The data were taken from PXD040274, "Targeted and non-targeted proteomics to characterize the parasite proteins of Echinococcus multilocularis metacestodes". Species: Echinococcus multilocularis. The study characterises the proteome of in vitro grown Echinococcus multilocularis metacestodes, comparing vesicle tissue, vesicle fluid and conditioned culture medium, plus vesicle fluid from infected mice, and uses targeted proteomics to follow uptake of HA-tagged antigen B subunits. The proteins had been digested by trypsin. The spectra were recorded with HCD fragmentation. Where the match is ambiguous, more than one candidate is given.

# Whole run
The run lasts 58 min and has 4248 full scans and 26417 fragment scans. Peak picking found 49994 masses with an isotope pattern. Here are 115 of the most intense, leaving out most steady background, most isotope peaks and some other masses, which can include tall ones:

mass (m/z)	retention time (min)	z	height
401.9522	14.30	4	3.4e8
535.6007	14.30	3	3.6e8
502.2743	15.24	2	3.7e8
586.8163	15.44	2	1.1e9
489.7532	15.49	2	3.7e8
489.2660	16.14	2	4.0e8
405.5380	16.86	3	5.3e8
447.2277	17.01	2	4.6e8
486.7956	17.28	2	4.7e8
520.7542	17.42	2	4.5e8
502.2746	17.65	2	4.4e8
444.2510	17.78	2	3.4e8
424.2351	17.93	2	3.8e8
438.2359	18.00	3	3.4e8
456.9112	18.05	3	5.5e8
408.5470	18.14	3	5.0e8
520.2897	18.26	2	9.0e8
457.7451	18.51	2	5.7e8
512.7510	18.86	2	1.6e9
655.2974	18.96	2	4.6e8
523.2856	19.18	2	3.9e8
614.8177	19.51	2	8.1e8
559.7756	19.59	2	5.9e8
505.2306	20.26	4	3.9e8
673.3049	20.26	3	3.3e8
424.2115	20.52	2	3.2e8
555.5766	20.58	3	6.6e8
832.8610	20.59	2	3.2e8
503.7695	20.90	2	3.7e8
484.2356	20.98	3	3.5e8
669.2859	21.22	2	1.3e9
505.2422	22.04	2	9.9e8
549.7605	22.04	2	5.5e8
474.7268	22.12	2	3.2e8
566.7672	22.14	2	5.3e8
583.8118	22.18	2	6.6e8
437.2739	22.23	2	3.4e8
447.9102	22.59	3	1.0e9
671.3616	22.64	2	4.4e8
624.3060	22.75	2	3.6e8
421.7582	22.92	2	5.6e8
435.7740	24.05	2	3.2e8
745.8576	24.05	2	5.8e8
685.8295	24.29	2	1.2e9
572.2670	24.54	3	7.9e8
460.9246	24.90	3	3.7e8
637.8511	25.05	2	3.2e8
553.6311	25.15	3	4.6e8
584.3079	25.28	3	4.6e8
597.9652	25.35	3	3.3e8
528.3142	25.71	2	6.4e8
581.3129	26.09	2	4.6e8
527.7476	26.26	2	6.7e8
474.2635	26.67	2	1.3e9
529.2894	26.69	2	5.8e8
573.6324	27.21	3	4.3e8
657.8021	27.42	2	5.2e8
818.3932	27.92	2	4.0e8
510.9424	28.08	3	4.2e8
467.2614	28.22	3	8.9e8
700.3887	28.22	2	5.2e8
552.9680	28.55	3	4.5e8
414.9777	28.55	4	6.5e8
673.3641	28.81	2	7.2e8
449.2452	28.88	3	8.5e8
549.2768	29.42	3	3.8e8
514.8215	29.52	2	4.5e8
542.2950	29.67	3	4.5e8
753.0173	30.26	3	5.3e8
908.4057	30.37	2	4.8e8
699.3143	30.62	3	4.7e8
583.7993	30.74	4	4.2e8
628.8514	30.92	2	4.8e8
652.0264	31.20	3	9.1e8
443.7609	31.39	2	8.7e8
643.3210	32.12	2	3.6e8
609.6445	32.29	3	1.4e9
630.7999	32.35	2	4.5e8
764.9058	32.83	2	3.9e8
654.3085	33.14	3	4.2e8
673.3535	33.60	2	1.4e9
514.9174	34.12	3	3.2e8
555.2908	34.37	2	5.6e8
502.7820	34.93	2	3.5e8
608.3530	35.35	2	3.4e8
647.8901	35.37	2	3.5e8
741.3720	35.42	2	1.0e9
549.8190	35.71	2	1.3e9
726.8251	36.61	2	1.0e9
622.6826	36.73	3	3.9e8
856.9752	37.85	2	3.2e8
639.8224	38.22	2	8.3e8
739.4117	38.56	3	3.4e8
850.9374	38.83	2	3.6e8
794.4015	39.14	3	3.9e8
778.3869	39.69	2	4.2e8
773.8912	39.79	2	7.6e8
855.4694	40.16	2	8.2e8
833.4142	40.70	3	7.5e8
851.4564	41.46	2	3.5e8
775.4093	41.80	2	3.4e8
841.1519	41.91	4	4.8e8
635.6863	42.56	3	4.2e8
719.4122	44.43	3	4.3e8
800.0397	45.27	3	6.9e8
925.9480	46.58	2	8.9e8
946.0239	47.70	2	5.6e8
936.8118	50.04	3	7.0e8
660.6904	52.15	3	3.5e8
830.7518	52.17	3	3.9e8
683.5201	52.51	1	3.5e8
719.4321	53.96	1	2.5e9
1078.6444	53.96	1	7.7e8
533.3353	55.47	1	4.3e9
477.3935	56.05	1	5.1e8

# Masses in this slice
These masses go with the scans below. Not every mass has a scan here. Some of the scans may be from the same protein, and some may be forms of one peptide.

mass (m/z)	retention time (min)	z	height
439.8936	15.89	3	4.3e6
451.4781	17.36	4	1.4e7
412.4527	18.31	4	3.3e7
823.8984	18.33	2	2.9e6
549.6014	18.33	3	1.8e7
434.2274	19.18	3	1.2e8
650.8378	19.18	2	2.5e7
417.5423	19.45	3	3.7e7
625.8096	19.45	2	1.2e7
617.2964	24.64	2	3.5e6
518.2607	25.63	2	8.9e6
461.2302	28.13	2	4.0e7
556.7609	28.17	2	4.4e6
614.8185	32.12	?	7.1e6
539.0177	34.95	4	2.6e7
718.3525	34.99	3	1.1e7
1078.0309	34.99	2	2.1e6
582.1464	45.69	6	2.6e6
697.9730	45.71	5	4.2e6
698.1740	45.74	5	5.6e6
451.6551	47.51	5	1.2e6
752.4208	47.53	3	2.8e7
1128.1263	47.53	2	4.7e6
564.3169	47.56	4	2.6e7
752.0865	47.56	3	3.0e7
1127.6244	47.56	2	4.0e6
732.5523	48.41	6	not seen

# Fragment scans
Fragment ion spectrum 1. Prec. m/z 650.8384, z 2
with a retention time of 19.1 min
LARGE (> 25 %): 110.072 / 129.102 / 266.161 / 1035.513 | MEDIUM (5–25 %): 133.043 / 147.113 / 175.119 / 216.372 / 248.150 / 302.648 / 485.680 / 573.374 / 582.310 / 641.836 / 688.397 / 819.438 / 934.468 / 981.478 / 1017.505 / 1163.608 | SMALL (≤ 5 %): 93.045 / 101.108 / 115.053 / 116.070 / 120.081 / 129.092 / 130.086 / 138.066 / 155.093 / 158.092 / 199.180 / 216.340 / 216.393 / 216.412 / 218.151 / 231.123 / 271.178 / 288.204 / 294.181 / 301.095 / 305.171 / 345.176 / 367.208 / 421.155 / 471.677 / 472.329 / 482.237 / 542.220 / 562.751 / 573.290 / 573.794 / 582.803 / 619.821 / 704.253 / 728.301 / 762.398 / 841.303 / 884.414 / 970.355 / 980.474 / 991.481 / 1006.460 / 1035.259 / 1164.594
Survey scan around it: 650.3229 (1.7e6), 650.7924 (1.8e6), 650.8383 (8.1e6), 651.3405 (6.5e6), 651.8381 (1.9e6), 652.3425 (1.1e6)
Leading candidate: HKTDMDTALIR (0.99)
Source protein: T complex protein 1 subunit zeta (EmuJ_000140900, A0A077RCZ4)
Annotation: 101.108 immonium K | 110.072 immonium H | 158.092 y1-NH3 | 175.119 y1 | 248.150 b2-H2O | 266.161 b2 | 271.178 y2-NH3 | 288.204 y2 | 345.176 internal KTD | 367.208 b3 | 472.329 y4 | 482.237 b4 | 573.374 y5 | 573.794 y10-NH3^2+ | 582.310 y10^2+ | 641.836 precursor-H2O^2+ | 688.397 y6 | 728.301 b6 | 819.438 y7 | 934.468 y8 | 1017.505 y9-H2O | 1035.513 y9 | 1163.608 y10

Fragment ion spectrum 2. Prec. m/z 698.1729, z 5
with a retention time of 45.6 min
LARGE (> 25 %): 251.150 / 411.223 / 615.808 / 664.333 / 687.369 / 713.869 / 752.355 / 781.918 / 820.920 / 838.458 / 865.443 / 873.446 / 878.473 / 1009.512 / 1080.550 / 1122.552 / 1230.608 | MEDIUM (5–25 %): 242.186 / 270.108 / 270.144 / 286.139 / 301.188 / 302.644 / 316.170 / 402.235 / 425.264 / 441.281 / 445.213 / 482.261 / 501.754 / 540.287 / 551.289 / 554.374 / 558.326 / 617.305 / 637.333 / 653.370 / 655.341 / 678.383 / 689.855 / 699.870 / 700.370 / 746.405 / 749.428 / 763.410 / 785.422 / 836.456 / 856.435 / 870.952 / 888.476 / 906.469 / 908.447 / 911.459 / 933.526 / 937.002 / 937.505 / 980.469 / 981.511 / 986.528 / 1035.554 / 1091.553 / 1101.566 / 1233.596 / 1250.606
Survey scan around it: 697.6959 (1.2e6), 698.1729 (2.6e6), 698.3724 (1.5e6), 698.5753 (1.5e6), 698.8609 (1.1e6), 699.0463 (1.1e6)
Leading candidate: LHSDLADHLVEPVVDAVLAIKQPNEELDLHR via the M+1 peak (0.99)
Source protein: T complex protein 1 subunit zeta (EmuJ_000140900, A0A077RCZ4)
Annotation: 242.186 internal IK | 251.150 b2 | 286.139 internal VDA | 411.223 internal PVVD | 425.264 y3 | 441.281 internal AIKQ | 445.213 b8^2+ | 482.261 internal PVVDA | 501.754 b9^2+ | 540.287 y4 | 551.289 b10^2+ | 615.808 b11^2+ | 617.305 y10-NH3^2+ | 637.333 b6 | 653.370 y5 | 664.333 b12^2+ | 687.369 y18^3+ | 689.855 y11^2+ | 713.869 b13^2+ | 746.405 y12^2+ | 752.355 b7 | 763.410 b14^2+ | 781.918 y13^2+ | 820.920 b15^2+ | 838.458 y14^2+ | 856.435 b16^2+ | 911.459 y7 | 1101.566 b10 | 1122.552 y9 | 1230.608 b11 | 1233.596 y10-NH3 | 1250.606 y10

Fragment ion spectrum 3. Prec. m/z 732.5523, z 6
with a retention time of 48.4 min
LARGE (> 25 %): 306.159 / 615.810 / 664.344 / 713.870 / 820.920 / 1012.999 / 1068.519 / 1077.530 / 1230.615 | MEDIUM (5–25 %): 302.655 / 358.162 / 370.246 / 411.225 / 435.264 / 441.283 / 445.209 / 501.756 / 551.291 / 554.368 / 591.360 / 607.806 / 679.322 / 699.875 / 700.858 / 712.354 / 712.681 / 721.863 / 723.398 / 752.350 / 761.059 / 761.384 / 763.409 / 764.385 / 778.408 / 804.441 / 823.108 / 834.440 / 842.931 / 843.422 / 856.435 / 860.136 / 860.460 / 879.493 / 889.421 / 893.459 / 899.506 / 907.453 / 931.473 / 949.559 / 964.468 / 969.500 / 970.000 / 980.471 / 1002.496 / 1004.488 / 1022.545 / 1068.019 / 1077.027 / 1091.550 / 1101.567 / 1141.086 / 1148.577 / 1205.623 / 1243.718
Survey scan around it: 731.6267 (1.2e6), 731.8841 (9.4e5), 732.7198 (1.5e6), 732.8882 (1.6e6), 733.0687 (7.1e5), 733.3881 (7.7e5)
Leading candidate: LHSDLADHLVEPVVDAVLAIKQPNEELDLHRIEIMEMR via the M+2 peak (0.98)
Source protein: T complex protein 1 subunit zeta (EmuJ_000140900, A0A077RCZ4)
Annotation: 306.159 y2 | 358.162 internal ELD | 370.246 internal IKQ | 411.225 internal PVVD | 441.283 internal AIKQ | 445.209 b8^2+ | 501.756 b9^2+ | 551.291 b10^2+ | 607.806 y9^2+ | 615.810 b11^2+ | 664.344 b12^2+ | 679.322 y5 | 713.870 b13^2+ | 721.863 y11^2+ | 752.350 b7 | 761.059 y18^3+ | 763.409 b14^2+ | 778.408 y12^2+ | 820.920 b15^2+ | 842.931 y13^2+ | 856.435 b16^2+ | 860.136 y21^3+ | 889.421 b8 | 907.453 y14^2+ | 964.468 y15^2+ | 1002.496 b9 | 1004.488 y16-NH3^2+ | 1012.999 y16^2+ | 1068.019 y17-H2O^2+ | 1068.519 y17-NH3^2+ | 1077.027 y17^2+ | 1077.530 y17^2+ M+1 | 1101.567 b10 | 1141.086 y18^2+ | 1230.615 b11

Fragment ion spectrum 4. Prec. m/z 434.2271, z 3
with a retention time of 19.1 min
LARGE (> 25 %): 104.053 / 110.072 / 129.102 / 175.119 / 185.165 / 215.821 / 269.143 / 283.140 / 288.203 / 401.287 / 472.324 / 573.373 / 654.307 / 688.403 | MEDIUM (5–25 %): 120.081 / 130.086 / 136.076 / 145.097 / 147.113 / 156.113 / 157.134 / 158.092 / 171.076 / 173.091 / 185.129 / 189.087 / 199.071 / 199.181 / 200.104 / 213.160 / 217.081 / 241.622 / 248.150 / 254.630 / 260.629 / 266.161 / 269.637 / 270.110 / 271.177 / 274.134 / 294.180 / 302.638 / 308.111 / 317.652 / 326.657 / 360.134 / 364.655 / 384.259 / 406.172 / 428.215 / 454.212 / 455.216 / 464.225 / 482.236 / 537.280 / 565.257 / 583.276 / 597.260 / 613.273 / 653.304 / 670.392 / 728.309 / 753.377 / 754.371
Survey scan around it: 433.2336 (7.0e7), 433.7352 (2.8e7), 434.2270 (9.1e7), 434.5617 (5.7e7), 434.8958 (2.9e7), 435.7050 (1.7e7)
The same neutral mass as scan 1, at another charge and at about the same time. Shared peaks include scan 1's b2, b4, b6, y1, y2, y4, y5 and y6.
Leading candidate: HKTDMDTALIR (0.99)
Source protein: T complex protein 1 subunit zeta (EmuJ_000140900, A0A077RCZ4)
Annotation: 104.053 immonium M | 110.072 immonium H | 145.097 internal TA-CO | 157.134 internal AL-CO | 158.092 y1-NH3 | 173.091 internal TA | 175.119 y1 | 185.129 internal AL | 189.087 internal TD-CO | 199.071 internal TD-H2O | 217.081 internal TD | 241.622 b4^2+ | 248.150 b2-H2O | 266.161 b2 | 271.177 y2-NH3 | 288.203 y2 | 364.655 b6^2+ | 384.259 y3-NH3 | 401.287 y3 | 406.172 b7-H2O^2+ | 464.225 b4-H2O | 472.324 y4 | 482.236 b4 | 573.373 y5 | 613.273 b5 | 670.392 y6-H2O | 688.403 y6 | 728.309 b6

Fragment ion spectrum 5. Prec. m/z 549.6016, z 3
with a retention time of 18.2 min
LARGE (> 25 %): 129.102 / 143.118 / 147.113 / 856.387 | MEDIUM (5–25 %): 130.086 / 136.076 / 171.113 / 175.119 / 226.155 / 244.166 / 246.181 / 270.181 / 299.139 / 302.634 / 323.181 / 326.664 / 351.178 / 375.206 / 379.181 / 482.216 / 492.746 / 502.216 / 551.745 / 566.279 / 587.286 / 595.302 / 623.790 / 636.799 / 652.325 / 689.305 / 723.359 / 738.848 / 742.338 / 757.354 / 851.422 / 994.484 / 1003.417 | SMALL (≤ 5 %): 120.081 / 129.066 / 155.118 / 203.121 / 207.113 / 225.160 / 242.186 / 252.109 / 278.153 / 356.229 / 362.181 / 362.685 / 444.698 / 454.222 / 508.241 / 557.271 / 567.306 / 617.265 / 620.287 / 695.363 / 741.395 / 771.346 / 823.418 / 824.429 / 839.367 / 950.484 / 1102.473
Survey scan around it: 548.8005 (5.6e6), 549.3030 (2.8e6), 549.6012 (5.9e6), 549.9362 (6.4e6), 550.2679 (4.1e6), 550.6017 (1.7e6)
Leading candidate: GLVMDHGGRHPDMPK (0.99)
Source protein: T complex protein 1 subunit zeta (EmuJ_000140900, A0A077RCZ4)
Annotation: 129.102 y1-H2O | 130.086 y1-NH3 | 143.118 a2 | 147.113 y1 | 171.113 b2 | 226.155 y2-H2O | 242.186 a3 | 244.166 y2 | 252.109 internal HGG | 270.181 b3 | 375.206 y3 | 557.271 y10-H2O^2+ | 566.279 y10^2+ | 587.286 y5 | 623.790 y11^2+ | 636.799 b12^2+ | 689.305 y12^2+ | 738.848 y13^2+ | 742.338 b14-NH3^2+ | 994.484 y9

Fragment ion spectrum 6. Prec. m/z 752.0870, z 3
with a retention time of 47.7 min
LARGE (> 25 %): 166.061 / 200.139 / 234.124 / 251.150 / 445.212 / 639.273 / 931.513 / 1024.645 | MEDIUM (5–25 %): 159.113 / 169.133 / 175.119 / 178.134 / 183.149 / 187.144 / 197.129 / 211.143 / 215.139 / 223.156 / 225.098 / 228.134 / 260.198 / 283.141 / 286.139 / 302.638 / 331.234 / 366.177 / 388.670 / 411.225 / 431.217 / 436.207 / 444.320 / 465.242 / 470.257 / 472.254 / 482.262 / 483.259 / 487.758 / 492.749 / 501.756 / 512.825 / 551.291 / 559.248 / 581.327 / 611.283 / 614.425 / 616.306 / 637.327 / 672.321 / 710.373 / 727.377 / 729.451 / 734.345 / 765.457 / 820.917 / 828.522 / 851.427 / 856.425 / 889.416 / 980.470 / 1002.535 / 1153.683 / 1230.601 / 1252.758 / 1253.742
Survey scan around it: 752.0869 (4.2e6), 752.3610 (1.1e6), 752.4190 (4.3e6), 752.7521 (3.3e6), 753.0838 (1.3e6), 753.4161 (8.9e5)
Leading candidate: LHSDLADHLVEPVVDAVLAIK (0.99)
Source protein: T complex protein 1 subunit zeta (EmuJ_000140900, A0A077RCZ4)
Annotation: 169.133 internal PV-CO | 197.129 internal PV | 223.156 a2 | 225.098 internal HS | 251.150 b2 | 260.198 y2 | 286.139 internal VDA | 331.234 y3 | 366.177 internal DHL | 411.225 internal PVVD | 436.207 b8-H2O^2+ | 444.320 y4 | 445.212 b8^2+ | 482.262 internal PVVDA | 492.749 b9-H2O^2+ | 501.756 b9^2+ | 512.825 y10^2+ | 551.291 b10^2+ | 581.327 internal PVVDAV | 614.425 y6 | 637.327 b6 | 729.451 y7 | 734.345 b7-H2O | 820.917 b15^2+ | 828.522 y8 | 856.425 b16^2+ | 889.416 b8 | 1024.645 y10 | 1153.683 y11 | 1230.601 b11 | 1252.758 y12

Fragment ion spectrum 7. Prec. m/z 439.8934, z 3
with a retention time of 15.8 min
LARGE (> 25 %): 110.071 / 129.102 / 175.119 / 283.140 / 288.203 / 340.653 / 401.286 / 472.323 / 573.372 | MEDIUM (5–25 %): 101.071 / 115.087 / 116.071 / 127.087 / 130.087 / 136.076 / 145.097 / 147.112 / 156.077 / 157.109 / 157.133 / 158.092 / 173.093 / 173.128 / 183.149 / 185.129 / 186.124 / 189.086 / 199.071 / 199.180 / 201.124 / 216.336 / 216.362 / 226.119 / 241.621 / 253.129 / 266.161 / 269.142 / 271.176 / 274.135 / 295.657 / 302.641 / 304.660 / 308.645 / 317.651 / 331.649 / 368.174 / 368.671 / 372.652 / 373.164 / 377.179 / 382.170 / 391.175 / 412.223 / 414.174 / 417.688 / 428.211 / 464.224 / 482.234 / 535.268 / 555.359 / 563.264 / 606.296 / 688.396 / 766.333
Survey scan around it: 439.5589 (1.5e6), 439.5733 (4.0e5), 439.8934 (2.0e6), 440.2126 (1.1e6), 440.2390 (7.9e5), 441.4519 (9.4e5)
Leading candidate: HKTDM[Oxidation]DTALIR via the M+1 peak (0.99)
Source protein: T complex protein 1 subunit zeta (EmuJ_000140900, A0A077RCZ4)
Annotation: 110.071 immonium H | 145.097 internal TA-CO | 157.109 y1-H2O | 157.133 internal AL-CO | 158.092 y1-NH3 | 173.093 internal TA | 175.119 y1 | 185.129 internal AL | 241.621 b4^2+ | 266.161 b2 | 271.176 y2-NH3 | 288.203 y2 | 372.652 b6^2+ | 401.286 y3 | 414.174 b7-H2O^2+ | 464.224 b4-H2O | 472.323 y4 | 482.234 b4 | 555.359 y5-H2O | 563.264 b10-NH3^2+ | 573.372 y5 | 688.396 y6

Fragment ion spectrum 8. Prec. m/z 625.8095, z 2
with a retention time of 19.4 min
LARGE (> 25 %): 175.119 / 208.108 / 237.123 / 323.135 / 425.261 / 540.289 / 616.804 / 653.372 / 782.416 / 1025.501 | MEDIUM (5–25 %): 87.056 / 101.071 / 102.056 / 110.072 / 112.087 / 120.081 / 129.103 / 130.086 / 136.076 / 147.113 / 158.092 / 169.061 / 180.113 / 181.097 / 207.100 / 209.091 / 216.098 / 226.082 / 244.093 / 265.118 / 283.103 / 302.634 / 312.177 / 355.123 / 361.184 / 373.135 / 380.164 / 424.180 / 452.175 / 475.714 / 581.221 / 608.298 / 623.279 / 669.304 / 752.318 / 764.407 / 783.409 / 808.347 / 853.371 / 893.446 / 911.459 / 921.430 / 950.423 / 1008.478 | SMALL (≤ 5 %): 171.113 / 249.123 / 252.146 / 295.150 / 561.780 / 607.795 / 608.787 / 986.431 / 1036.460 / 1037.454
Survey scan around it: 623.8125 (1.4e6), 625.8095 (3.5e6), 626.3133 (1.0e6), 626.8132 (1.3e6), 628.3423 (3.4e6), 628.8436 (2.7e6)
Leading candidate: QPNEELDLHR (0.99)
Source protein: T complex protein 1 subunit zeta (EmuJ_000140900, A0A077RCZ4)
Annotation: 87.056 immonium N | 101.071 a1 | 102.056 immonium E | 110.072 immonium H | 112.087 immonium R-NH3 | 158.092 y1-NH3 | 175.119 y1 | 208.108 b2-H2O | 209.091 b2-NH3 | 216.098 internal NE-CO | 226.082 internal NE-H2O | 244.093 internal NE | 295.150 y2-NH3 | 312.177 y2 | 323.135 b3-NH3 | 355.123 internal NEE-H2O | 373.135 internal NEE | 425.261 y3 | 452.175 b4-NH3 | 540.289 y4 | 561.780 y9^2+ | 581.221 b5-NH3 | 616.804 precursor-H2O^2+ | 653.372 y5 | 764.407 y6-H2O | 782.416 y6 | 808.347 b7-H2O | 893.446 y7-H2O | 911.459 y7 | 921.430 b8-H2O | 1008.478 y8-NH3 | 1025.501 y8
Probable co-eluting peptide: EGNPTEFDGER [z=2] - 361.184 y3 | 623.279 y5 | 752.318 y6 | 853.371 y7 | 950.423 y8

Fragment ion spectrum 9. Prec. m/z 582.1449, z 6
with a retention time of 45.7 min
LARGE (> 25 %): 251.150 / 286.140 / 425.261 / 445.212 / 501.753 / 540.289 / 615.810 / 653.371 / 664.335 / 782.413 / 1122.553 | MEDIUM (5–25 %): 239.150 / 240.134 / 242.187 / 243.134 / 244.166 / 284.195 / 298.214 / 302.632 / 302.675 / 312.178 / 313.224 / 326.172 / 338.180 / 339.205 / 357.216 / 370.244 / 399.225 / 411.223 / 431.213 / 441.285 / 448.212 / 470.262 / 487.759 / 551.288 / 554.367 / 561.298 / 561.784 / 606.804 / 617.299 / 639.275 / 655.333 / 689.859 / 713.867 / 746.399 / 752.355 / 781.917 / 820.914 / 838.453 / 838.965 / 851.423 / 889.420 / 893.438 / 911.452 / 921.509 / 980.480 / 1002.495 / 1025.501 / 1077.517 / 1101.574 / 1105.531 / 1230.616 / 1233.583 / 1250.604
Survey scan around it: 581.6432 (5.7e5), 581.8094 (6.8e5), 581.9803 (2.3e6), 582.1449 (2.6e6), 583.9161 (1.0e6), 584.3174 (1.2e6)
Leading candidate: LHSDLADHLVEPVVDAVLAIKQPNEELDLHR via the M+2 peak (0.99)
Source protein: T complex protein 1 subunit zeta (EmuJ_000140900, A0A077RCZ4)
Annotation: 242.187 internal IK | 243.134 internal EL | 251.150 b2 | 284.195 internal AVL | 286.140 internal VDA | 298.214 internal LAI | 312.178 y2 | 313.224 internal AIK | 326.172 internal VEP | 338.180 b3 | 370.244 internal IKQ | 399.225 internal DAVL | 411.223 internal PVVD | 425.261 y3 | 441.285 internal AIKQ | 445.212 b8^2+ | 501.753 b9^2+ | 540.289 y4 | 551.288 b10^2+ | 561.784 y9^2+ | 606.804 b11-H2O^2+ | 615.810 b11^2+ | 617.299 y10-NH3^2+ | 653.371 y5 | 655.333 b12-H2O^2+ | 664.335 b12^2+ | 689.859 y11^2+ | 713.867 b13^2+ | 746.399 y12^2+ | 752.355 b7 | 781.917 y13^2+ | 782.413 y6 | 820.914 b15^2+ | 838.453 y14^2+ | 889.420 b8 | 893.438 y7-H2O | 911.452 y7 | 1002.495 b9 | 1025.501 y8 | 1101.574 b10 | 1105.531 y9-NH3 | 1122.553 y9 | 1230.616 b11 | 1233.583 y10-NH3 | 1250.604 y10

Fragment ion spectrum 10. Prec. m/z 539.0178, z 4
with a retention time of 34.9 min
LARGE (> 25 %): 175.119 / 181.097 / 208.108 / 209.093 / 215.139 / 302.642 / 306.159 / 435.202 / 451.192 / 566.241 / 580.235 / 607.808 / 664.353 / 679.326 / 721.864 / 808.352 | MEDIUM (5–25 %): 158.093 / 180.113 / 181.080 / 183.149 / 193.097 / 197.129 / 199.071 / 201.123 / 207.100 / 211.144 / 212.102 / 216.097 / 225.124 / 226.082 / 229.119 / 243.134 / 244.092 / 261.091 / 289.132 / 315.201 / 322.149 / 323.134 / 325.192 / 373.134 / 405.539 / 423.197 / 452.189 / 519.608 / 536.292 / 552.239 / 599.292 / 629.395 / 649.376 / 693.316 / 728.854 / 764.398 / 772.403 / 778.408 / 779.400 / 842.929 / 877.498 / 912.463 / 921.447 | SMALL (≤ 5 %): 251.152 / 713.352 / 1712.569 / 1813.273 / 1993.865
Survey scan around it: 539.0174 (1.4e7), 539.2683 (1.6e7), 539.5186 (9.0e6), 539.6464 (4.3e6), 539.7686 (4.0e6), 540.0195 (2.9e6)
Leading candidate: QPNEELDLHRIEIMEMR (0.99)
Source protein: T complex protein 1 subunit zeta (EmuJ_000140900, A0A077RCZ4)
Annotation: 158.093 y1-NH3 | 175.119 y1 | 201.123 internal LD-CO | 208.108 b2-H2O | 209.093 b2-NH3 | 212.102 internal PN | 215.139 internal EL-CO | 216.097 internal NE-CO | 225.124 internal EL-H2O | 226.082 internal NE-H2O | 229.119 internal LD | 243.134 internal EL | 244.092 internal NE | 251.152 internal LH | 261.091 internal ME | 289.132 y2-NH3 | 306.159 y2 | 322.149 b3-H2O | 323.134 b3-NH3 | 373.134 internal NEE | 405.539 y9^3+ | 435.202 y3 | 451.192 b4-H2O | 536.292 internal HRIE | 566.241 y4 | 580.235 b5-H2O | 599.292 y9-NH3^2+ | 607.808 y9^2+ | 664.353 y10^2+ | 679.326 y5 | 693.316 b6-H2O | 713.352 y11-NH3^2+ | 721.864 y11^2+ | 728.854 b12-H2O^2+ | 778.408 y12^2+ | 808.352 b7-H2O | 842.929 y13^2+ | 921.447 y7

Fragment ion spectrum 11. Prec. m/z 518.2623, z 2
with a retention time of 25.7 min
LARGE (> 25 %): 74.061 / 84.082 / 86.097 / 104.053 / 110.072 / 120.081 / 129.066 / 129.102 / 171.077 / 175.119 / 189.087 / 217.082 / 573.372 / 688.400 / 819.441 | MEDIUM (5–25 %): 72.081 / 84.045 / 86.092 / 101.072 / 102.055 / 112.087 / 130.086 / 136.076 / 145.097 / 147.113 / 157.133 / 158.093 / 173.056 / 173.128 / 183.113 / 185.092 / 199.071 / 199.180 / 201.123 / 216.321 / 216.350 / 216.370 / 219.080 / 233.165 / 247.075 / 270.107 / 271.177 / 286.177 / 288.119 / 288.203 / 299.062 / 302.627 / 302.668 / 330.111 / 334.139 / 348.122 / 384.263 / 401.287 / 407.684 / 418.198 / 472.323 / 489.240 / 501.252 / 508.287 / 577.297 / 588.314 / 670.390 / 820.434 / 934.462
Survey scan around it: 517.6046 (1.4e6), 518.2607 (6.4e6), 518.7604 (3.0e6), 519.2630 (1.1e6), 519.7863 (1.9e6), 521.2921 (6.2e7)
Relative to scan 4, this peptide measures about 265.15 Da lighter. Shared peaks include that scan's y1, y2, y3, y4, y5 and y6. Shifted by that mass: that scan's b4 to 217.082 (b2 here), b5 to 348.122 (b3 here).
Leading candidate: TDMDTALIR (0.99)
Source protein: T complex protein 1 subunit zeta (EmuJ_000140900, A0A077RCZ4)
Annotation: 74.061 a1 | 86.097 immonium L/I | 104.053 immonium M | 112.087 immonium R-NH3 | 158.093 y1-NH3 | 175.119 y1 | 189.087 a2 | 199.071 b2-H2O | 217.082 b2 | 219.080 internal DM-CO | 247.075 internal DM | 270.107 internal DTA-H2O | 271.177 y2-NH3 | 286.177 internal TAL | 288.119 internal DTA | 288.203 y2 | 330.111 b3-H2O | 348.122 b3 | 384.263 y3-NH3 | 401.287 y3 | 472.323 y4 | 573.372 y5 | 670.390 y6-H2O | 688.400 y6 | 819.441 y7 | 934.462 y8

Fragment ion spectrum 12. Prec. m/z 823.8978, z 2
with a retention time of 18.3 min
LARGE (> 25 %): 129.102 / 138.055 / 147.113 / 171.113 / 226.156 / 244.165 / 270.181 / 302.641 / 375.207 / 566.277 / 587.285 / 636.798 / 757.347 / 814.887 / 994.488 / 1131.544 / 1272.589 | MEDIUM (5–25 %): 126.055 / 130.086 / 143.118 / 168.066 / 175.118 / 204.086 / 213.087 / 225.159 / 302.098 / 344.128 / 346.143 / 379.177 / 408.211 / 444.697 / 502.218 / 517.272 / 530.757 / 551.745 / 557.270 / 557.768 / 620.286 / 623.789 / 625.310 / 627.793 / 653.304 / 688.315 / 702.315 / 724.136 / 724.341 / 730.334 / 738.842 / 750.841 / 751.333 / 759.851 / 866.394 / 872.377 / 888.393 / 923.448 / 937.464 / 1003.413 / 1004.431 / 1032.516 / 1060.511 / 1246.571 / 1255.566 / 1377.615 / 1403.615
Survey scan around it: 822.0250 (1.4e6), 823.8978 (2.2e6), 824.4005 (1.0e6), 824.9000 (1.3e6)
The same neutral mass as scan 5, at another charge and at about the same time. Recurring here: scan 5's y1, y2, y3, y5, y9, y10^2+, y11^2+ and y13^2+.
Leading candidate: GLVMDHGGRHPDMPK (0.99)
Source protein: T complex protein 1 subunit zeta (EmuJ_000140900, A0A077RCZ4)
Annotation: 129.102 y1-H2O | 130.086 y1-NH3 | 143.118 a2 | 147.113 y1 | 171.113 b2 | 213.087 internal PD | 226.156 y2-H2O | 244.165 y2 | 270.181 b3 | 344.128 internal PDM | 346.143 internal VMD | 375.207 y3 | 408.211 internal HGGR | 530.757 b10^2+ | 557.270 y10-H2O^2+ | 557.768 y10-NH3^2+ | 566.277 y10^2+ | 587.285 y5 | 623.789 y11^2+ | 625.310 a6 | 627.793 b12-H2O^2+ | 636.798 b12^2+ | 653.304 b6 | 702.315 b13^2+ | 724.341 y6 | 730.334 y13-NH3^2+ | 738.842 y13^2+ | 750.841 b14^2+ | 814.887 precursor-H2O^2+ | 923.448 b9 | 937.464 y8 | 994.488 y9 | 1032.516 a10 | 1060.511 b10 | 1131.544 y10 | 1246.571 y11 | 1255.566 b12-NH3 | 1272.589 b12 | 1377.615 y12 | 1403.615 b13

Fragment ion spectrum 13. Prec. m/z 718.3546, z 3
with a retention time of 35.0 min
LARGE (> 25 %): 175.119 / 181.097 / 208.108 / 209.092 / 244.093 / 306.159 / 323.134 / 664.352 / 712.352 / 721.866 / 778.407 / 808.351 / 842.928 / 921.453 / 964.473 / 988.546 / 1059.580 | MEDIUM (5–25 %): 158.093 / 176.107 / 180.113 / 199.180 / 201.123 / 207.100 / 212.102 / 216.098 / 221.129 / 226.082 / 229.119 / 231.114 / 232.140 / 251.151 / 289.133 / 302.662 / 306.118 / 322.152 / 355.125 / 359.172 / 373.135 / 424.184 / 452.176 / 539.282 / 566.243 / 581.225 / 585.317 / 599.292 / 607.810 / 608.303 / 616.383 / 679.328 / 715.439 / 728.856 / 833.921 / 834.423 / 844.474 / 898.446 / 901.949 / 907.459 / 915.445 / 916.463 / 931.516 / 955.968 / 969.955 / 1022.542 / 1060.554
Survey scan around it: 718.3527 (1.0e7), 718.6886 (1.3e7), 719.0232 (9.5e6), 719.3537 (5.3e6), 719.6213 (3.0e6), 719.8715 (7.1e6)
The same neutral mass as scan 10, in a different charge state and at about the same time. The peaks in common include that scan's y4, y5, y7, y9^2+, y10^2+, y11^2+, y12^2+ and y13^2+.
Leading candidate: QPNEELDLHRIEIMEMR (0.99)
Source protein: T complex protein 1 subunit zeta (EmuJ_000140900, A0A077RCZ4)
Annotation: 158.093 y1-NH3 | 175.119 y1 | 201.123 internal LD-CO | 208.108 b2-H2O | 209.092 b2-NH3 | 212.102 internal PN | 216.098 internal NE-CO | 226.082 internal NE-H2O | 229.119 internal LD | 244.093 internal NE | 251.151 internal LH | 289.133 y2-NH3 | 306.159 y2 | 322.152 b3-H2O | 323.134 b3-NH3 | 355.125 internal NEE-H2O | 373.135 internal NEE | 452.176 b4-NH3 | 539.282 y8^2+ | 566.243 y4 | 581.225 b5-NH3 | 599.292 y9-NH3^2+ | 607.810 y9^2+ | 664.352 y10^2+ | 679.328 y5 | 712.352 precursor-H2O^3+ | 721.866 y11^2+ | 728.856 b12-H2O^2+ | 778.407 y12^2+ | 808.351 b7-H2O | 833.921 y13-H2O^2+ | 834.423 y13-NH3^2+ | 842.928 y13^2+ | 898.446 y14-H2O^2+ | 915.445 b15-H2O^2+ | 921.453 y7 | 964.473 y15^2+

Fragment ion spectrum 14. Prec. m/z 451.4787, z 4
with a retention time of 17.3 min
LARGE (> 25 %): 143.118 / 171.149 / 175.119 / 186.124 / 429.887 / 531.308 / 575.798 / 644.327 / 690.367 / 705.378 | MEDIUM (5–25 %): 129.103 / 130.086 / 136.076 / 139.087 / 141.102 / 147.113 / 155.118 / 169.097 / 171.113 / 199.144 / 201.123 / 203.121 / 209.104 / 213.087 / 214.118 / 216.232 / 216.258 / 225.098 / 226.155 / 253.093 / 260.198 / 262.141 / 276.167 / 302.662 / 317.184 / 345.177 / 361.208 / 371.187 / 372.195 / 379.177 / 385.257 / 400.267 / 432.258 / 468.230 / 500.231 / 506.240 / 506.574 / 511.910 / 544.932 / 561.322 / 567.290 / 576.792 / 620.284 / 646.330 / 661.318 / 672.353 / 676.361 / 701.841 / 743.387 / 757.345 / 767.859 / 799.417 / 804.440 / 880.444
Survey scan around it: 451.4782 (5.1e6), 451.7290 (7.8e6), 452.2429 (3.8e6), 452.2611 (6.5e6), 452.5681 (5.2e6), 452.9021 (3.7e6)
Against scan 5, this peptide measures about 156.10 Da heavier. Shared peaks include scan 5's b2. Shifted by that mass, divided by the ion's charge: that scan's y2 to 400.267 (y3 here), y3 to 531.308 (y4 here), y5 to 743.387 (y6 here), y10^2+ to 644.327 (y11^2+ here), y11^2+ to 701.841 (y12^2+ here).
Leading candidate: GLVMDHGGRHPDMPKR (0.99)
Source protein: T complex protein 1 subunit zeta (EmuJ_000140900, A0A077RCZ4)
Annotation: 143.118 a2 | 171.113 b2 | 175.119 y1 | 213.087 internal PD | 225.098 internal DH-CO | 226.155 internal PK | 253.093 internal DH | 372.195 y6^2+ | 400.267 y3 | 429.887 y11^3+ | 468.230 y12^3+ | 511.910 y13^3+ | 531.308 y4 | 544.932 y14^3+ | 567.290 y10-NH3^2+ | 575.798 y10^2+ | 644.327 y11^2+ | 646.330 y5 | 701.841 y12^2+ | 743.387 y6 | 880.444 y7

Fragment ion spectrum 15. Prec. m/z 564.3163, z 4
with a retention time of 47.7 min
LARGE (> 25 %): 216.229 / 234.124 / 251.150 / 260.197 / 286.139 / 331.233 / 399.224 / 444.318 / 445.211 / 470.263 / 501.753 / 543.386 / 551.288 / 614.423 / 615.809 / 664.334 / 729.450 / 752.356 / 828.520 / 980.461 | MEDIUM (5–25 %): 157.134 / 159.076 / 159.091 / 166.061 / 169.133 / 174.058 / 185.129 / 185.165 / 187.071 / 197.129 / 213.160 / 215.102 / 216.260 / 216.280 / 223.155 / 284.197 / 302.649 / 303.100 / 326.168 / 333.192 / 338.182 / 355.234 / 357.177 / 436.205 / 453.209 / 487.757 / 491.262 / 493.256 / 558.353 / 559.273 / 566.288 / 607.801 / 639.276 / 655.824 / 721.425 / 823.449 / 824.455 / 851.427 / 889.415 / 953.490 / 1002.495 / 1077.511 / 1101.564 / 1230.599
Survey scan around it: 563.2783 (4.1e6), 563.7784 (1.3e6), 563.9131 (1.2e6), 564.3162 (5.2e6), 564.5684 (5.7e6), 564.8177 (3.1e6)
The same neutral mass as scan 6, in a different charge state and at about the same time. The peaks in common include that scan's b10^2+, b11, y2, y3, y4, y6, y7 and y8.
Leading candidate: LHSDLADHLVEPVVDAVLAIK (0.99)
Source protein: T complex protein 1 subunit zeta (EmuJ_000140900, A0A077RCZ4)
Annotation: 157.134 internal LA-CO | 159.076 internal AD-CO | 169.133 internal PV-CO | 185.129 internal LA | 185.165 internal LV-CO | 187.071 internal AD | 197.129 internal PV | 213.160 internal LV | 215.102 internal VD | 223.155 a2 | 251.150 b2 | 260.197 y2 | 284.197 internal AVL | 286.139 internal VDA | 326.168 internal VEP | 331.233 y3 | 338.182 b3 | 355.234 internal AVLA | 399.224 internal DAVL | 436.205 b8-H2O^2+ | 444.318 y4 | 445.211 b8^2+ | 453.209 b4 | 501.753 b9^2+ | 543.386 y5 | 551.288 b10^2+ | 566.288 b5 | 614.423 y6 | 615.809 b11^2+ | 664.334 b12^2+ | 729.450 y7 | 752.356 b7 | 828.520 y8 | 889.415 b8 | 1002.495 b9 | 1101.564 b10 | 1230.599 b11

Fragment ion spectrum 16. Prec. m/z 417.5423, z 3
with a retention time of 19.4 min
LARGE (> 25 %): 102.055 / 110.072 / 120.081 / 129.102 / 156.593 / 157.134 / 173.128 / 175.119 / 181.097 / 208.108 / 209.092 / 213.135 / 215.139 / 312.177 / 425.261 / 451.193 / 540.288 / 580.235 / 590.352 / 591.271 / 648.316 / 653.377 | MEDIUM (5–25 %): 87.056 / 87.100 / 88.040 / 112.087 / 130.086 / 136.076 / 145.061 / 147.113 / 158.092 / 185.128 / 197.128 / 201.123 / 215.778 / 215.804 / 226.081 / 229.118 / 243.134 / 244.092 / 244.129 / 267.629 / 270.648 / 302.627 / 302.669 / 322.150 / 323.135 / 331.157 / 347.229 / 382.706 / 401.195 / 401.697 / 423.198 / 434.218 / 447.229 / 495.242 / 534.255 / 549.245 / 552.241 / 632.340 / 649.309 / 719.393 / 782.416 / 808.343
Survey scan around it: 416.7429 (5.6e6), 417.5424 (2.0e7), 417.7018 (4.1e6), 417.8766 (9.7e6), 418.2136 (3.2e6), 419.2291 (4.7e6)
Same neutral mass as scan 8, at another charge and at about the same time. Shared peaks include scan 8's y1, y2, y3, y4, y5 and y6.
Leading candidate: QPNEELDLHR (0.99)
Source protein: T complex protein 1 subunit zeta (EmuJ_000140900, A0A077RCZ4)
Annotation: 87.056 immonium N | 88.040 immonium D | 102.055 immonium E | 110.072 immonium H | 112.087 immonium R-NH3 | 156.593 y2^2+ | 158.092 y1-NH3 | 175.119 y1 | 201.123 internal LD-CO | 208.108 b2-H2O | 209.092 b2-NH3 | 213.135 y3^2+ | 215.139 internal EL-CO | 226.081 internal NE-H2O | 229.118 internal LD | 243.134 internal EL | 244.092 internal NE | 270.648 y4^2+ | 312.177 y2 | 322.150 b3-H2O | 323.135 b3-NH3 | 382.706 y6-H2O^2+ | 425.261 y3 | 447.229 y7-H2O^2+ | 451.193 b4-H2O | 540.288 y4 | 580.235 b5-H2O | 653.377 y5 | 782.416 y6 | 808.343 b7-H2O

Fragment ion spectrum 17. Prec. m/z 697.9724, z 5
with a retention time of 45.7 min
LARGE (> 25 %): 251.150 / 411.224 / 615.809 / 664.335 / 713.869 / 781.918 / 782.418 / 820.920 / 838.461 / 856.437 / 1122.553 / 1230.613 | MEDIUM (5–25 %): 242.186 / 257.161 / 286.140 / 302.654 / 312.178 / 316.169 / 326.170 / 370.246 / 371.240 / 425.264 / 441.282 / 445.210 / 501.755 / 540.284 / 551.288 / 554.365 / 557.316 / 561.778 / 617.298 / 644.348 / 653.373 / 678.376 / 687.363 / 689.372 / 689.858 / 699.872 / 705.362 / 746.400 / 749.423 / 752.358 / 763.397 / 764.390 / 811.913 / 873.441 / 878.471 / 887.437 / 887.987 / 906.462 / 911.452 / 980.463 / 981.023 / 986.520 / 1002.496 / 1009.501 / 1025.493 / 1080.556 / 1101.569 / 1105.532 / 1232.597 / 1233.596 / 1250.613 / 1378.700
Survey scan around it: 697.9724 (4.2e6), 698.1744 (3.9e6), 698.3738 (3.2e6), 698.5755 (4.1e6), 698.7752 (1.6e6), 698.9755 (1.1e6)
Against scan 6, this peptide measures about 1231.59 Da heavier. Shared peaks include that scan's b2, b8^2+, b9^2+, b10^2+, b11, b15^2+ and b16^2+.
Leading candidate: LHSDLADHLVEPVVDAVLAIKQPNEELDLHR (0.99)
Source protein: T complex protein 1 subunit zeta (EmuJ_000140900, A0A077RCZ4)
Annotation: 242.186 internal IK | 251.150 b2 | 257.161 internal KQ | 286.140 internal VDA | 312.178 y2 | 326.170 internal VEP | 370.246 internal IKQ | 411.224 internal PVVD | 425.264 y3 | 441.282 internal AIKQ | 445.210 b8^2+ | 501.755 b9^2+ | 540.284 y4 | 551.288 b10^2+ | 561.778 y9^2+ | 615.809 b11^2+ | 617.298 y10-NH3^2+ | 653.373 y5 | 664.335 b12^2+ | 689.858 y11^2+ | 713.869 b13^2+ | 746.400 y12^2+ | 752.358 b7 | 763.397 b14^2+ | 781.918 y13^2+ | 782.418 y6 | 811.913 b15-H2O^2+ | 820.920 b15^2+ | 838.461 y14^2+ | 856.437 b16^2+ | 887.987 y15^2+ | 911.452 y7 | 981.023 y17^2+ | 1002.496 b9 | 1025.493 y8 | 1101.569 b10 | 1105.532 y9-NH3 | 1122.553 y9 | 1230.613 b11 | 1232.597 y10-H2O | 1233.596 y10-NH3 | 1250.613 y10 | 1378.700 y11

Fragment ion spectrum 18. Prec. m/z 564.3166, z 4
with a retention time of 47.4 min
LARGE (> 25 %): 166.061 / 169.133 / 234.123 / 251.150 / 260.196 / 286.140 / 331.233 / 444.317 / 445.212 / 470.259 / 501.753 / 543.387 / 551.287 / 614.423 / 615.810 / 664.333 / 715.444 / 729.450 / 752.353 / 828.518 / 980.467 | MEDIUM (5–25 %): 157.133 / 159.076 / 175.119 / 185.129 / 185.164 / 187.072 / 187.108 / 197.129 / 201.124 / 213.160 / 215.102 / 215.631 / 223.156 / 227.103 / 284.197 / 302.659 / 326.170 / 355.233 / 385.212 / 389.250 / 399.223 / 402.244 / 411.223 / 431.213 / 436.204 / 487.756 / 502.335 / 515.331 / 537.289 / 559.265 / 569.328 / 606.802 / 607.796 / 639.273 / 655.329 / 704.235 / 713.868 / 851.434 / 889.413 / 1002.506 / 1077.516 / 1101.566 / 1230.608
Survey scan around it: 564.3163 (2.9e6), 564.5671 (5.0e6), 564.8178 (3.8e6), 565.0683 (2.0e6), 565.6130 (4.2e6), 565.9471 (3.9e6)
Same precursor as scan 15 and at about the same time. Shared peaks include that scan's b12^2+, y2, y3, y4, y5, y6, y7 and y8.
Leading candidate: LHSDLADHLVEPVVDAVLAIK (0.99)
Source protein: T complex protein 1 subunit zeta (EmuJ_000140900, A0A077RCZ4)
Annotation: 157.133 internal LA-CO | 159.076 internal AD-CO | 169.133 internal PV-CO | 185.129 internal LA | 185.164 internal LV-CO | 187.072 internal AD | 187.108 internal VD-CO | 197.129 internal PV | 213.160 internal LV | 215.102 internal VD | 223.156 a2 | 227.103 internal EP | 251.150 b2 | 260.196 y2 | 284.197 internal AVL | 286.140 internal VDA | 326.170 internal VEP | 331.233 y3 | 355.233 internal AVLA | 399.223 internal DAVL | 411.223 internal PVVD | 436.204 b8-H2O^2+ | 444.317 y4 | 445.212 b8^2+ | 501.753 b9^2+ | 543.387 y5 | 551.287 b10^2+ | 606.802 b11-H2O^2+ | 614.423 y6 | 615.810 b11^2+ | 655.329 b12-H2O^2+ | 664.333 b12^2+ | 713.868 b13^2+ | 729.450 y7 | 752.353 b7 | 828.518 y8 | 889.413 b8 | 1002.506 b9 | 1101.566 b10 | 1230.608 b11

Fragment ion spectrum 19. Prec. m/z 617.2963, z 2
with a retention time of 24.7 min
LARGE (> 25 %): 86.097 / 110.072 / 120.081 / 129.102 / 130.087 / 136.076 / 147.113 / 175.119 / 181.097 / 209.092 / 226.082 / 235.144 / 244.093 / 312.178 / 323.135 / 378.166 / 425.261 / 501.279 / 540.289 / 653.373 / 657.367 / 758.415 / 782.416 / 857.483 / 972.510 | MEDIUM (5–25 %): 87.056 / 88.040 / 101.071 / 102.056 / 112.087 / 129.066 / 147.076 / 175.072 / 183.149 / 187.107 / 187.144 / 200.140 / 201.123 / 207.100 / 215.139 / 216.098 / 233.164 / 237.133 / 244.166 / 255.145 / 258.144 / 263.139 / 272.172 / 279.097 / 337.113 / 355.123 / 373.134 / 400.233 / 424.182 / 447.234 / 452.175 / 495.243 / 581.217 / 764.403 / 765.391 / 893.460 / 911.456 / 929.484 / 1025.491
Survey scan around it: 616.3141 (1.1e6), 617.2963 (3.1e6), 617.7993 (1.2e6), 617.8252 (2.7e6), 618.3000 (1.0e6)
Against scan 8, this peptide measures about 17.03 Da lighter. Shared peaks include scan 8's y1, y2, y3, y4, y5, y6, y7 and y8.
Leading candidate: [Gln->pyro-Glu]-QPNEELDLHR (0.99)
Source protein: T complex protein 1 subunit zeta (EmuJ_000140900, A0A077RCZ4)
Annotation: 86.097 immonium L/I | 87.056 immonium N | 88.040 immonium D | 101.071 immonium Q | 102.056 immonium E | 110.072 immonium H | 112.087 immonium R-NH3 | 175.119 y1 | 181.097 a2 | 209.092 b2 | 312.178 y2 | 323.135 b3 | 355.123 internal NEE-H2O | 373.134 internal NEE | 424.182 a4 | 425.261 y3 | 452.175 b4 | 540.289 y4 | 581.217 b5 | 653.373 y5 | 764.403 y6-H2O | 765.391 y6-NH3 | 782.416 y6 | 911.456 y7 | 1025.491 y8
Probable co-eluting peptide: VYDVTGVTGAPR [z=2] - 263.139 b2 | 272.172 y2 | 378.166 b3 | 400.233 y4 | 501.279 y5 | 657.367 y7 | 758.415 y8 | 857.483 y9 | 972.510 y10

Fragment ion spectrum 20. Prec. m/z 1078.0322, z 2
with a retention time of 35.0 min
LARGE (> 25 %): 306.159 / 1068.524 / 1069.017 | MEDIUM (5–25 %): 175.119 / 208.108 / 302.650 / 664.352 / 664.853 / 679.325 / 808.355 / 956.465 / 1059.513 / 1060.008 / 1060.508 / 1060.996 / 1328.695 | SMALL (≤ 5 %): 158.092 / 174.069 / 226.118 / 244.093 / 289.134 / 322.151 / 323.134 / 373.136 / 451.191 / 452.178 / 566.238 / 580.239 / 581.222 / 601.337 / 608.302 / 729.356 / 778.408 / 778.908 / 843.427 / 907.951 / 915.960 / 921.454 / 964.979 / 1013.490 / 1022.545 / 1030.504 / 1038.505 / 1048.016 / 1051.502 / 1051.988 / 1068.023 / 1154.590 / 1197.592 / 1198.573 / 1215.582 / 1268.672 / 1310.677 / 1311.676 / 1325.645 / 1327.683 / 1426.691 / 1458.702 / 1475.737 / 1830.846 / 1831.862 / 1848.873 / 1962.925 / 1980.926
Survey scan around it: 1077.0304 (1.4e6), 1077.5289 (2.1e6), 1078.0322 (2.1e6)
Leading candidate: QPNEELDLHRIEIMEMR via the M+2 peak (0.99)
Source protein: T complex protein 1 subunit zeta (EmuJ_000140900, A0A077RCZ4)
Annotation: 158.092 y1-NH3 | 175.119 y1 | 208.108 b2-H2O | 226.118 b2 | 244.093 internal NE | 289.134 y2-NH3 | 306.159 y2 | 322.151 b3-H2O | 323.134 b3-NH3 | 373.136 internal NEE | 451.191 b4-H2O | 452.178 b4-NH3 | 566.238 y4 | 580.239 b5-H2O | 581.222 b5-NH3 | 664.352 y10^2+ | 664.853 y10^2+ M+1 | 679.325 y5 | 729.356 b12-NH3^2+ | 778.408 y12^2+ | 778.908 y12^2+ M+1 | 921.454 y7 | 1068.023 precursor-H2O^2+ | 1068.524 precursor-NH3^2+ | 1069.017 precursor-NH3^2+ M+1 | 1197.592 y9-NH3 | 1215.582 b10-NH3 | 1310.677 y10-NH3 | 1311.676 y10-NH3 M+1 | 1327.683 y10 | 1328.695 y10 M+1 | 1830.846 b15-NH3 | 1831.862 b15-NH3 M+1

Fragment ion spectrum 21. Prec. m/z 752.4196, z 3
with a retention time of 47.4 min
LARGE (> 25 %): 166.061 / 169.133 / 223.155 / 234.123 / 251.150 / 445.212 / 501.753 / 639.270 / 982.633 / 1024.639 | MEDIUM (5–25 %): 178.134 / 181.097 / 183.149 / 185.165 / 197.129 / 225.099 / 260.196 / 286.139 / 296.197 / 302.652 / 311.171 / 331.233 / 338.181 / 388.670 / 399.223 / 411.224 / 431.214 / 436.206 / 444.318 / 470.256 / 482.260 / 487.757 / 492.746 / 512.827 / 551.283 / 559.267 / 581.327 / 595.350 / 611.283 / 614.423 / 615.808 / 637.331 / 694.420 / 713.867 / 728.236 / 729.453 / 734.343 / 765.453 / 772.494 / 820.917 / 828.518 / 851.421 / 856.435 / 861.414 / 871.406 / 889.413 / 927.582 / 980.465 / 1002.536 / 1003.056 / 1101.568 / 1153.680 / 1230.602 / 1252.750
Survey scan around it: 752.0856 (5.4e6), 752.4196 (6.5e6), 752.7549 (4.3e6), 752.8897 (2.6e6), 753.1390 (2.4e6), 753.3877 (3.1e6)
Leading candidate: LHSDLADHLVEPVVDAVLAIK via the M+1 peak (0.99)
Source protein: T complex protein 1 subunit zeta (EmuJ_000140900, A0A077RCZ4)
Annotation: 169.133 internal PV-CO | 197.129 internal PV | 223.155 a2 | 225.099 internal HS | 251.150 b2 | 260.196 y2 | 286.139 internal VDA | 296.197 internal PVV | 331.233 y3 | 338.181 b3 | 399.223 internal DAVL | 411.224 internal PVVD | 436.206 b8-H2O^2+ | 444.318 y4 | 445.212 b8^2+ | 482.260 internal PVVDA | 492.746 b9-H2O^2+ | 501.753 b9^2+ | 512.827 y10^2+ | 551.283 b10^2+ | 581.327 internal PVVDAV | 614.423 y6 | 615.808 b11^2+ | 637.331 b6 | 713.867 b13^2+ | 729.453 y7 | 734.343 b7-H2O | 820.917 b15^2+ | 828.518 y8 | 856.435 b16^2+ | 861.414 a8 | 871.406 b8-H2O | 889.413 b8 | 927.582 y9 | 1024.639 y10 | 1101.568 b10 | 1153.680 y11 | 1230.602 b11 | 1252.750 y12

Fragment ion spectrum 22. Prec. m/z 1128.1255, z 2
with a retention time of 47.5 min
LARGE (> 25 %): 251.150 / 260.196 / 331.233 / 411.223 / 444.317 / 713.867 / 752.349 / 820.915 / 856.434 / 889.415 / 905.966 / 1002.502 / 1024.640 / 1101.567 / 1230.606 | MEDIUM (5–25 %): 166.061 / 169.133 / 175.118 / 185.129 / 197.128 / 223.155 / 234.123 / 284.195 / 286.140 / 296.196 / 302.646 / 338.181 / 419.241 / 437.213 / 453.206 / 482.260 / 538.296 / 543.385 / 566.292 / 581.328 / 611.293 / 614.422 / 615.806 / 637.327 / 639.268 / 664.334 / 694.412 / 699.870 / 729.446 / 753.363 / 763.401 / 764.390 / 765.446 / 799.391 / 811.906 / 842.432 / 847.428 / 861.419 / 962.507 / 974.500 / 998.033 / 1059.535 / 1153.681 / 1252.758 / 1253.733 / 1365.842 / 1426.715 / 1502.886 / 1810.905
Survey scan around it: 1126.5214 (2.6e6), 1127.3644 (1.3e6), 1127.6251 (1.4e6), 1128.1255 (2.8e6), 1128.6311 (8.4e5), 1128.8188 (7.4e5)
Leading candidate: LHSDLADHLVEPVVDAVLAIK via the M+1 peak (0.99)
Source protein: T complex protein 1 subunit zeta (EmuJ_000140900, A0A077RCZ4)
Annotation: 169.133 internal PV-CO | 185.129 internal LA | 197.128 internal PV | 223.155 a2 | 251.150 b2 | 260.196 y2 | 284.195 internal AVL | 286.140 internal VDA | 296.196 internal PVV | 331.233 y3 | 338.181 b3 | 411.223 internal PVVD | 437.213 internal LADH | 444.317 y4 | 453.206 b4 | 482.260 internal PVVDA | 538.296 a5 | 543.385 y5 | 566.292 b5 | 581.328 internal PVVDAV | 614.422 y6 | 615.806 b11^2+ | 637.327 b6 | 664.334 b12^2+ | 713.867 b13^2+ | 729.446 y7 | 752.349 b7 | 763.401 b14^2+ | 811.906 b15-H2O^2+ | 820.915 b15^2+ | 847.428 b16-H2O^2+ | 856.434 b16^2+ | 861.419 a8 | 889.415 b8 | 905.966 b17^2+ | 962.507 b18^2+ | 974.500 a9 | 998.033 b19^2+ | 1002.502 b9 | 1024.640 y10 | 1101.567 b10 | 1153.681 y11 | 1230.606 b11 | 1252.758 y12 | 1365.842 y13 | 1426.715 b13 | 1502.886 y14

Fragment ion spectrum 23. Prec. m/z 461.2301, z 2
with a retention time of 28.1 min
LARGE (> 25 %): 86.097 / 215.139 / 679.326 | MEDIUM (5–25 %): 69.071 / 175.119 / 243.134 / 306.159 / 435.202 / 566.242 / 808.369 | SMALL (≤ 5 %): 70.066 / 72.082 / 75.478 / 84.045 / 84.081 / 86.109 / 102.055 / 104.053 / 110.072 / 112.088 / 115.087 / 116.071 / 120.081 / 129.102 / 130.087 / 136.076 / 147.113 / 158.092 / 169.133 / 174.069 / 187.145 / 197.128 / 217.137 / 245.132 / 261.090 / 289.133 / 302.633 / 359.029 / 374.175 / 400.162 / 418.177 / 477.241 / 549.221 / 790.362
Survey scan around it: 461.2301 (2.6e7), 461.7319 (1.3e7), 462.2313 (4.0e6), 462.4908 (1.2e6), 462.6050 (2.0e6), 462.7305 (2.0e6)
Compared with scan 13, the neutral mass is about 1231.60 Da lighter. Recurring here: scan 13's y1, y2, y4 and y5.
Leading candidate: IEIMEMR (0.99)
Source protein: T complex protein 1 subunit zeta (EmuJ_000140900, A0A077RCZ4)
Annotation: 84.045 immonium E-H2O | 86.097 immonium L/I | 102.055 immonium E | 104.053 immonium M | 112.088 immonium R-NH3 | 158.092 y1-NH3 | 175.119 y1 | 215.139 a2 | 217.137 internal IM-CO | 243.134 b2 | 245.132 internal IM | 261.090 internal ME | 289.133 y2-NH3 | 306.159 y2 | 374.175 internal EIM | 418.177 y3-NH3 | 435.202 y3 | 549.221 y4-NH3 | 566.242 y4 | 679.326 y5 | 790.362 y6-H2O | 808.369 y6

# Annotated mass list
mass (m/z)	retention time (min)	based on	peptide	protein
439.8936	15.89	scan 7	HKTDM[Oxidation]DTALIR via the M+1 peak	T complex protein 1 subunit zeta (A0A077RCZ4)
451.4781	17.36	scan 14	GLVMDHGGRHPDMPKR	T complex protein 1 subunit zeta (A0A077RCZ4)
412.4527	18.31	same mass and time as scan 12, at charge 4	GLVMDHGGRHPDMPK	T complex protein 1 subunit zeta (A0A077RCZ4)
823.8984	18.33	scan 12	GLVMDHGGRHPDMPK	T complex protein 1 subunit zeta (A0A077RCZ4)
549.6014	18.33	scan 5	GLVMDHGGRHPDMPK	T complex protein 1 subunit zeta (A0A077RCZ4)
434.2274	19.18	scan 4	HKTDMDTALIR	T complex protein 1 subunit zeta (A0A077RCZ4)
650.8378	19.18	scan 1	HKTDMDTALIR	T complex protein 1 subunit zeta (A0A077RCZ4)
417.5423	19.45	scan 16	QPNEELDLHR	T complex protein 1 subunit zeta (A0A077RCZ4)
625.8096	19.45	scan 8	QPNEELDLHR	T complex protein 1 subunit zeta (A0A077RCZ4)
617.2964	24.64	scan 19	[Gln->pyro-Glu]-QPNEELDLHR	T complex protein 1 subunit zeta (A0A077RCZ4)
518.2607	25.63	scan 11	TDMDTALIR	T complex protein 1 subunit zeta (A0A077RCZ4)
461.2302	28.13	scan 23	IEIMEMR	T complex protein 1 subunit zeta (A0A077RCZ4)
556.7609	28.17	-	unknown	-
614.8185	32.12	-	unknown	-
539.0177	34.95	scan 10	QPNEELDLHRIEIMEMR	T complex protein 1 subunit zeta (A0A077RCZ4)
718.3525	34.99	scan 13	QPNEELDLHRIEIMEMR	T complex protein 1 subunit zeta (A0A077RCZ4)
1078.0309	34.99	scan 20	QPNEELDLHRIEIMEMR via the M+2 peak	T complex protein 1 subunit zeta (A0A077RCZ4)
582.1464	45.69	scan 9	LHSDLADHLVEPVVDAVLAIKQPNEELDLHR via the M+2 peak	T complex protein 1 subunit zeta (A0A077RCZ4)
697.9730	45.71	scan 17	LHSDLADHLVEPVVDAVLAIKQPNEELDLHR	T complex protein 1 subunit zeta (A0A077RCZ4)
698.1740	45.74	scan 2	LHSDLADHLVEPVVDAVLAIKQPNEELDLHR via the M+1 peak	T complex protein 1 subunit zeta (A0A077RCZ4)
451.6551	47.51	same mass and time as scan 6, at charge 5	LHSDLADHLVEPVVDAVLAIK	T complex protein 1 subunit zeta (A0A077RCZ4)
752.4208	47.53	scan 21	LHSDLADHLVEPVVDAVLAIK via the M+1 peak	T complex protein 1 subunit zeta (A0A077RCZ4)
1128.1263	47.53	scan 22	LHSDLADHLVEPVVDAVLAIK via the M+1 peak	T complex protein 1 subunit zeta (A0A077RCZ4)
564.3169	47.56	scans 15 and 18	LHSDLADHLVEPVVDAVLAIK	T complex protein 1 subunit zeta (A0A077RCZ4)
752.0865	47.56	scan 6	LHSDLADHLVEPVVDAVLAIK	T complex protein 1 subunit zeta (A0A077RCZ4)
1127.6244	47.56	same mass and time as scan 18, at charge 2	LHSDLADHLVEPVVDAVLAIK	T complex protein 1 subunit zeta (A0A077RCZ4)
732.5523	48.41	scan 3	LHSDLADHLVEPVVDAVLAIKQPNEELDLHRIEIMEMR via the M+2 peak	T complex protein 1 subunit zeta (A0A077RCZ4)

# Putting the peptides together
- Scans 1, 2, 3, 4, 5, 6, 7, 8, 9, 10, 11, 12, 13, 14, 15, 16, 17, 18, 19, 20, 21, 22 and 23: 10 peptides of T complex protein 1 subunit zeta (EmuJ_000140900, A0A077RCZ4). These scans cover residues 163-227 of its 547 residues.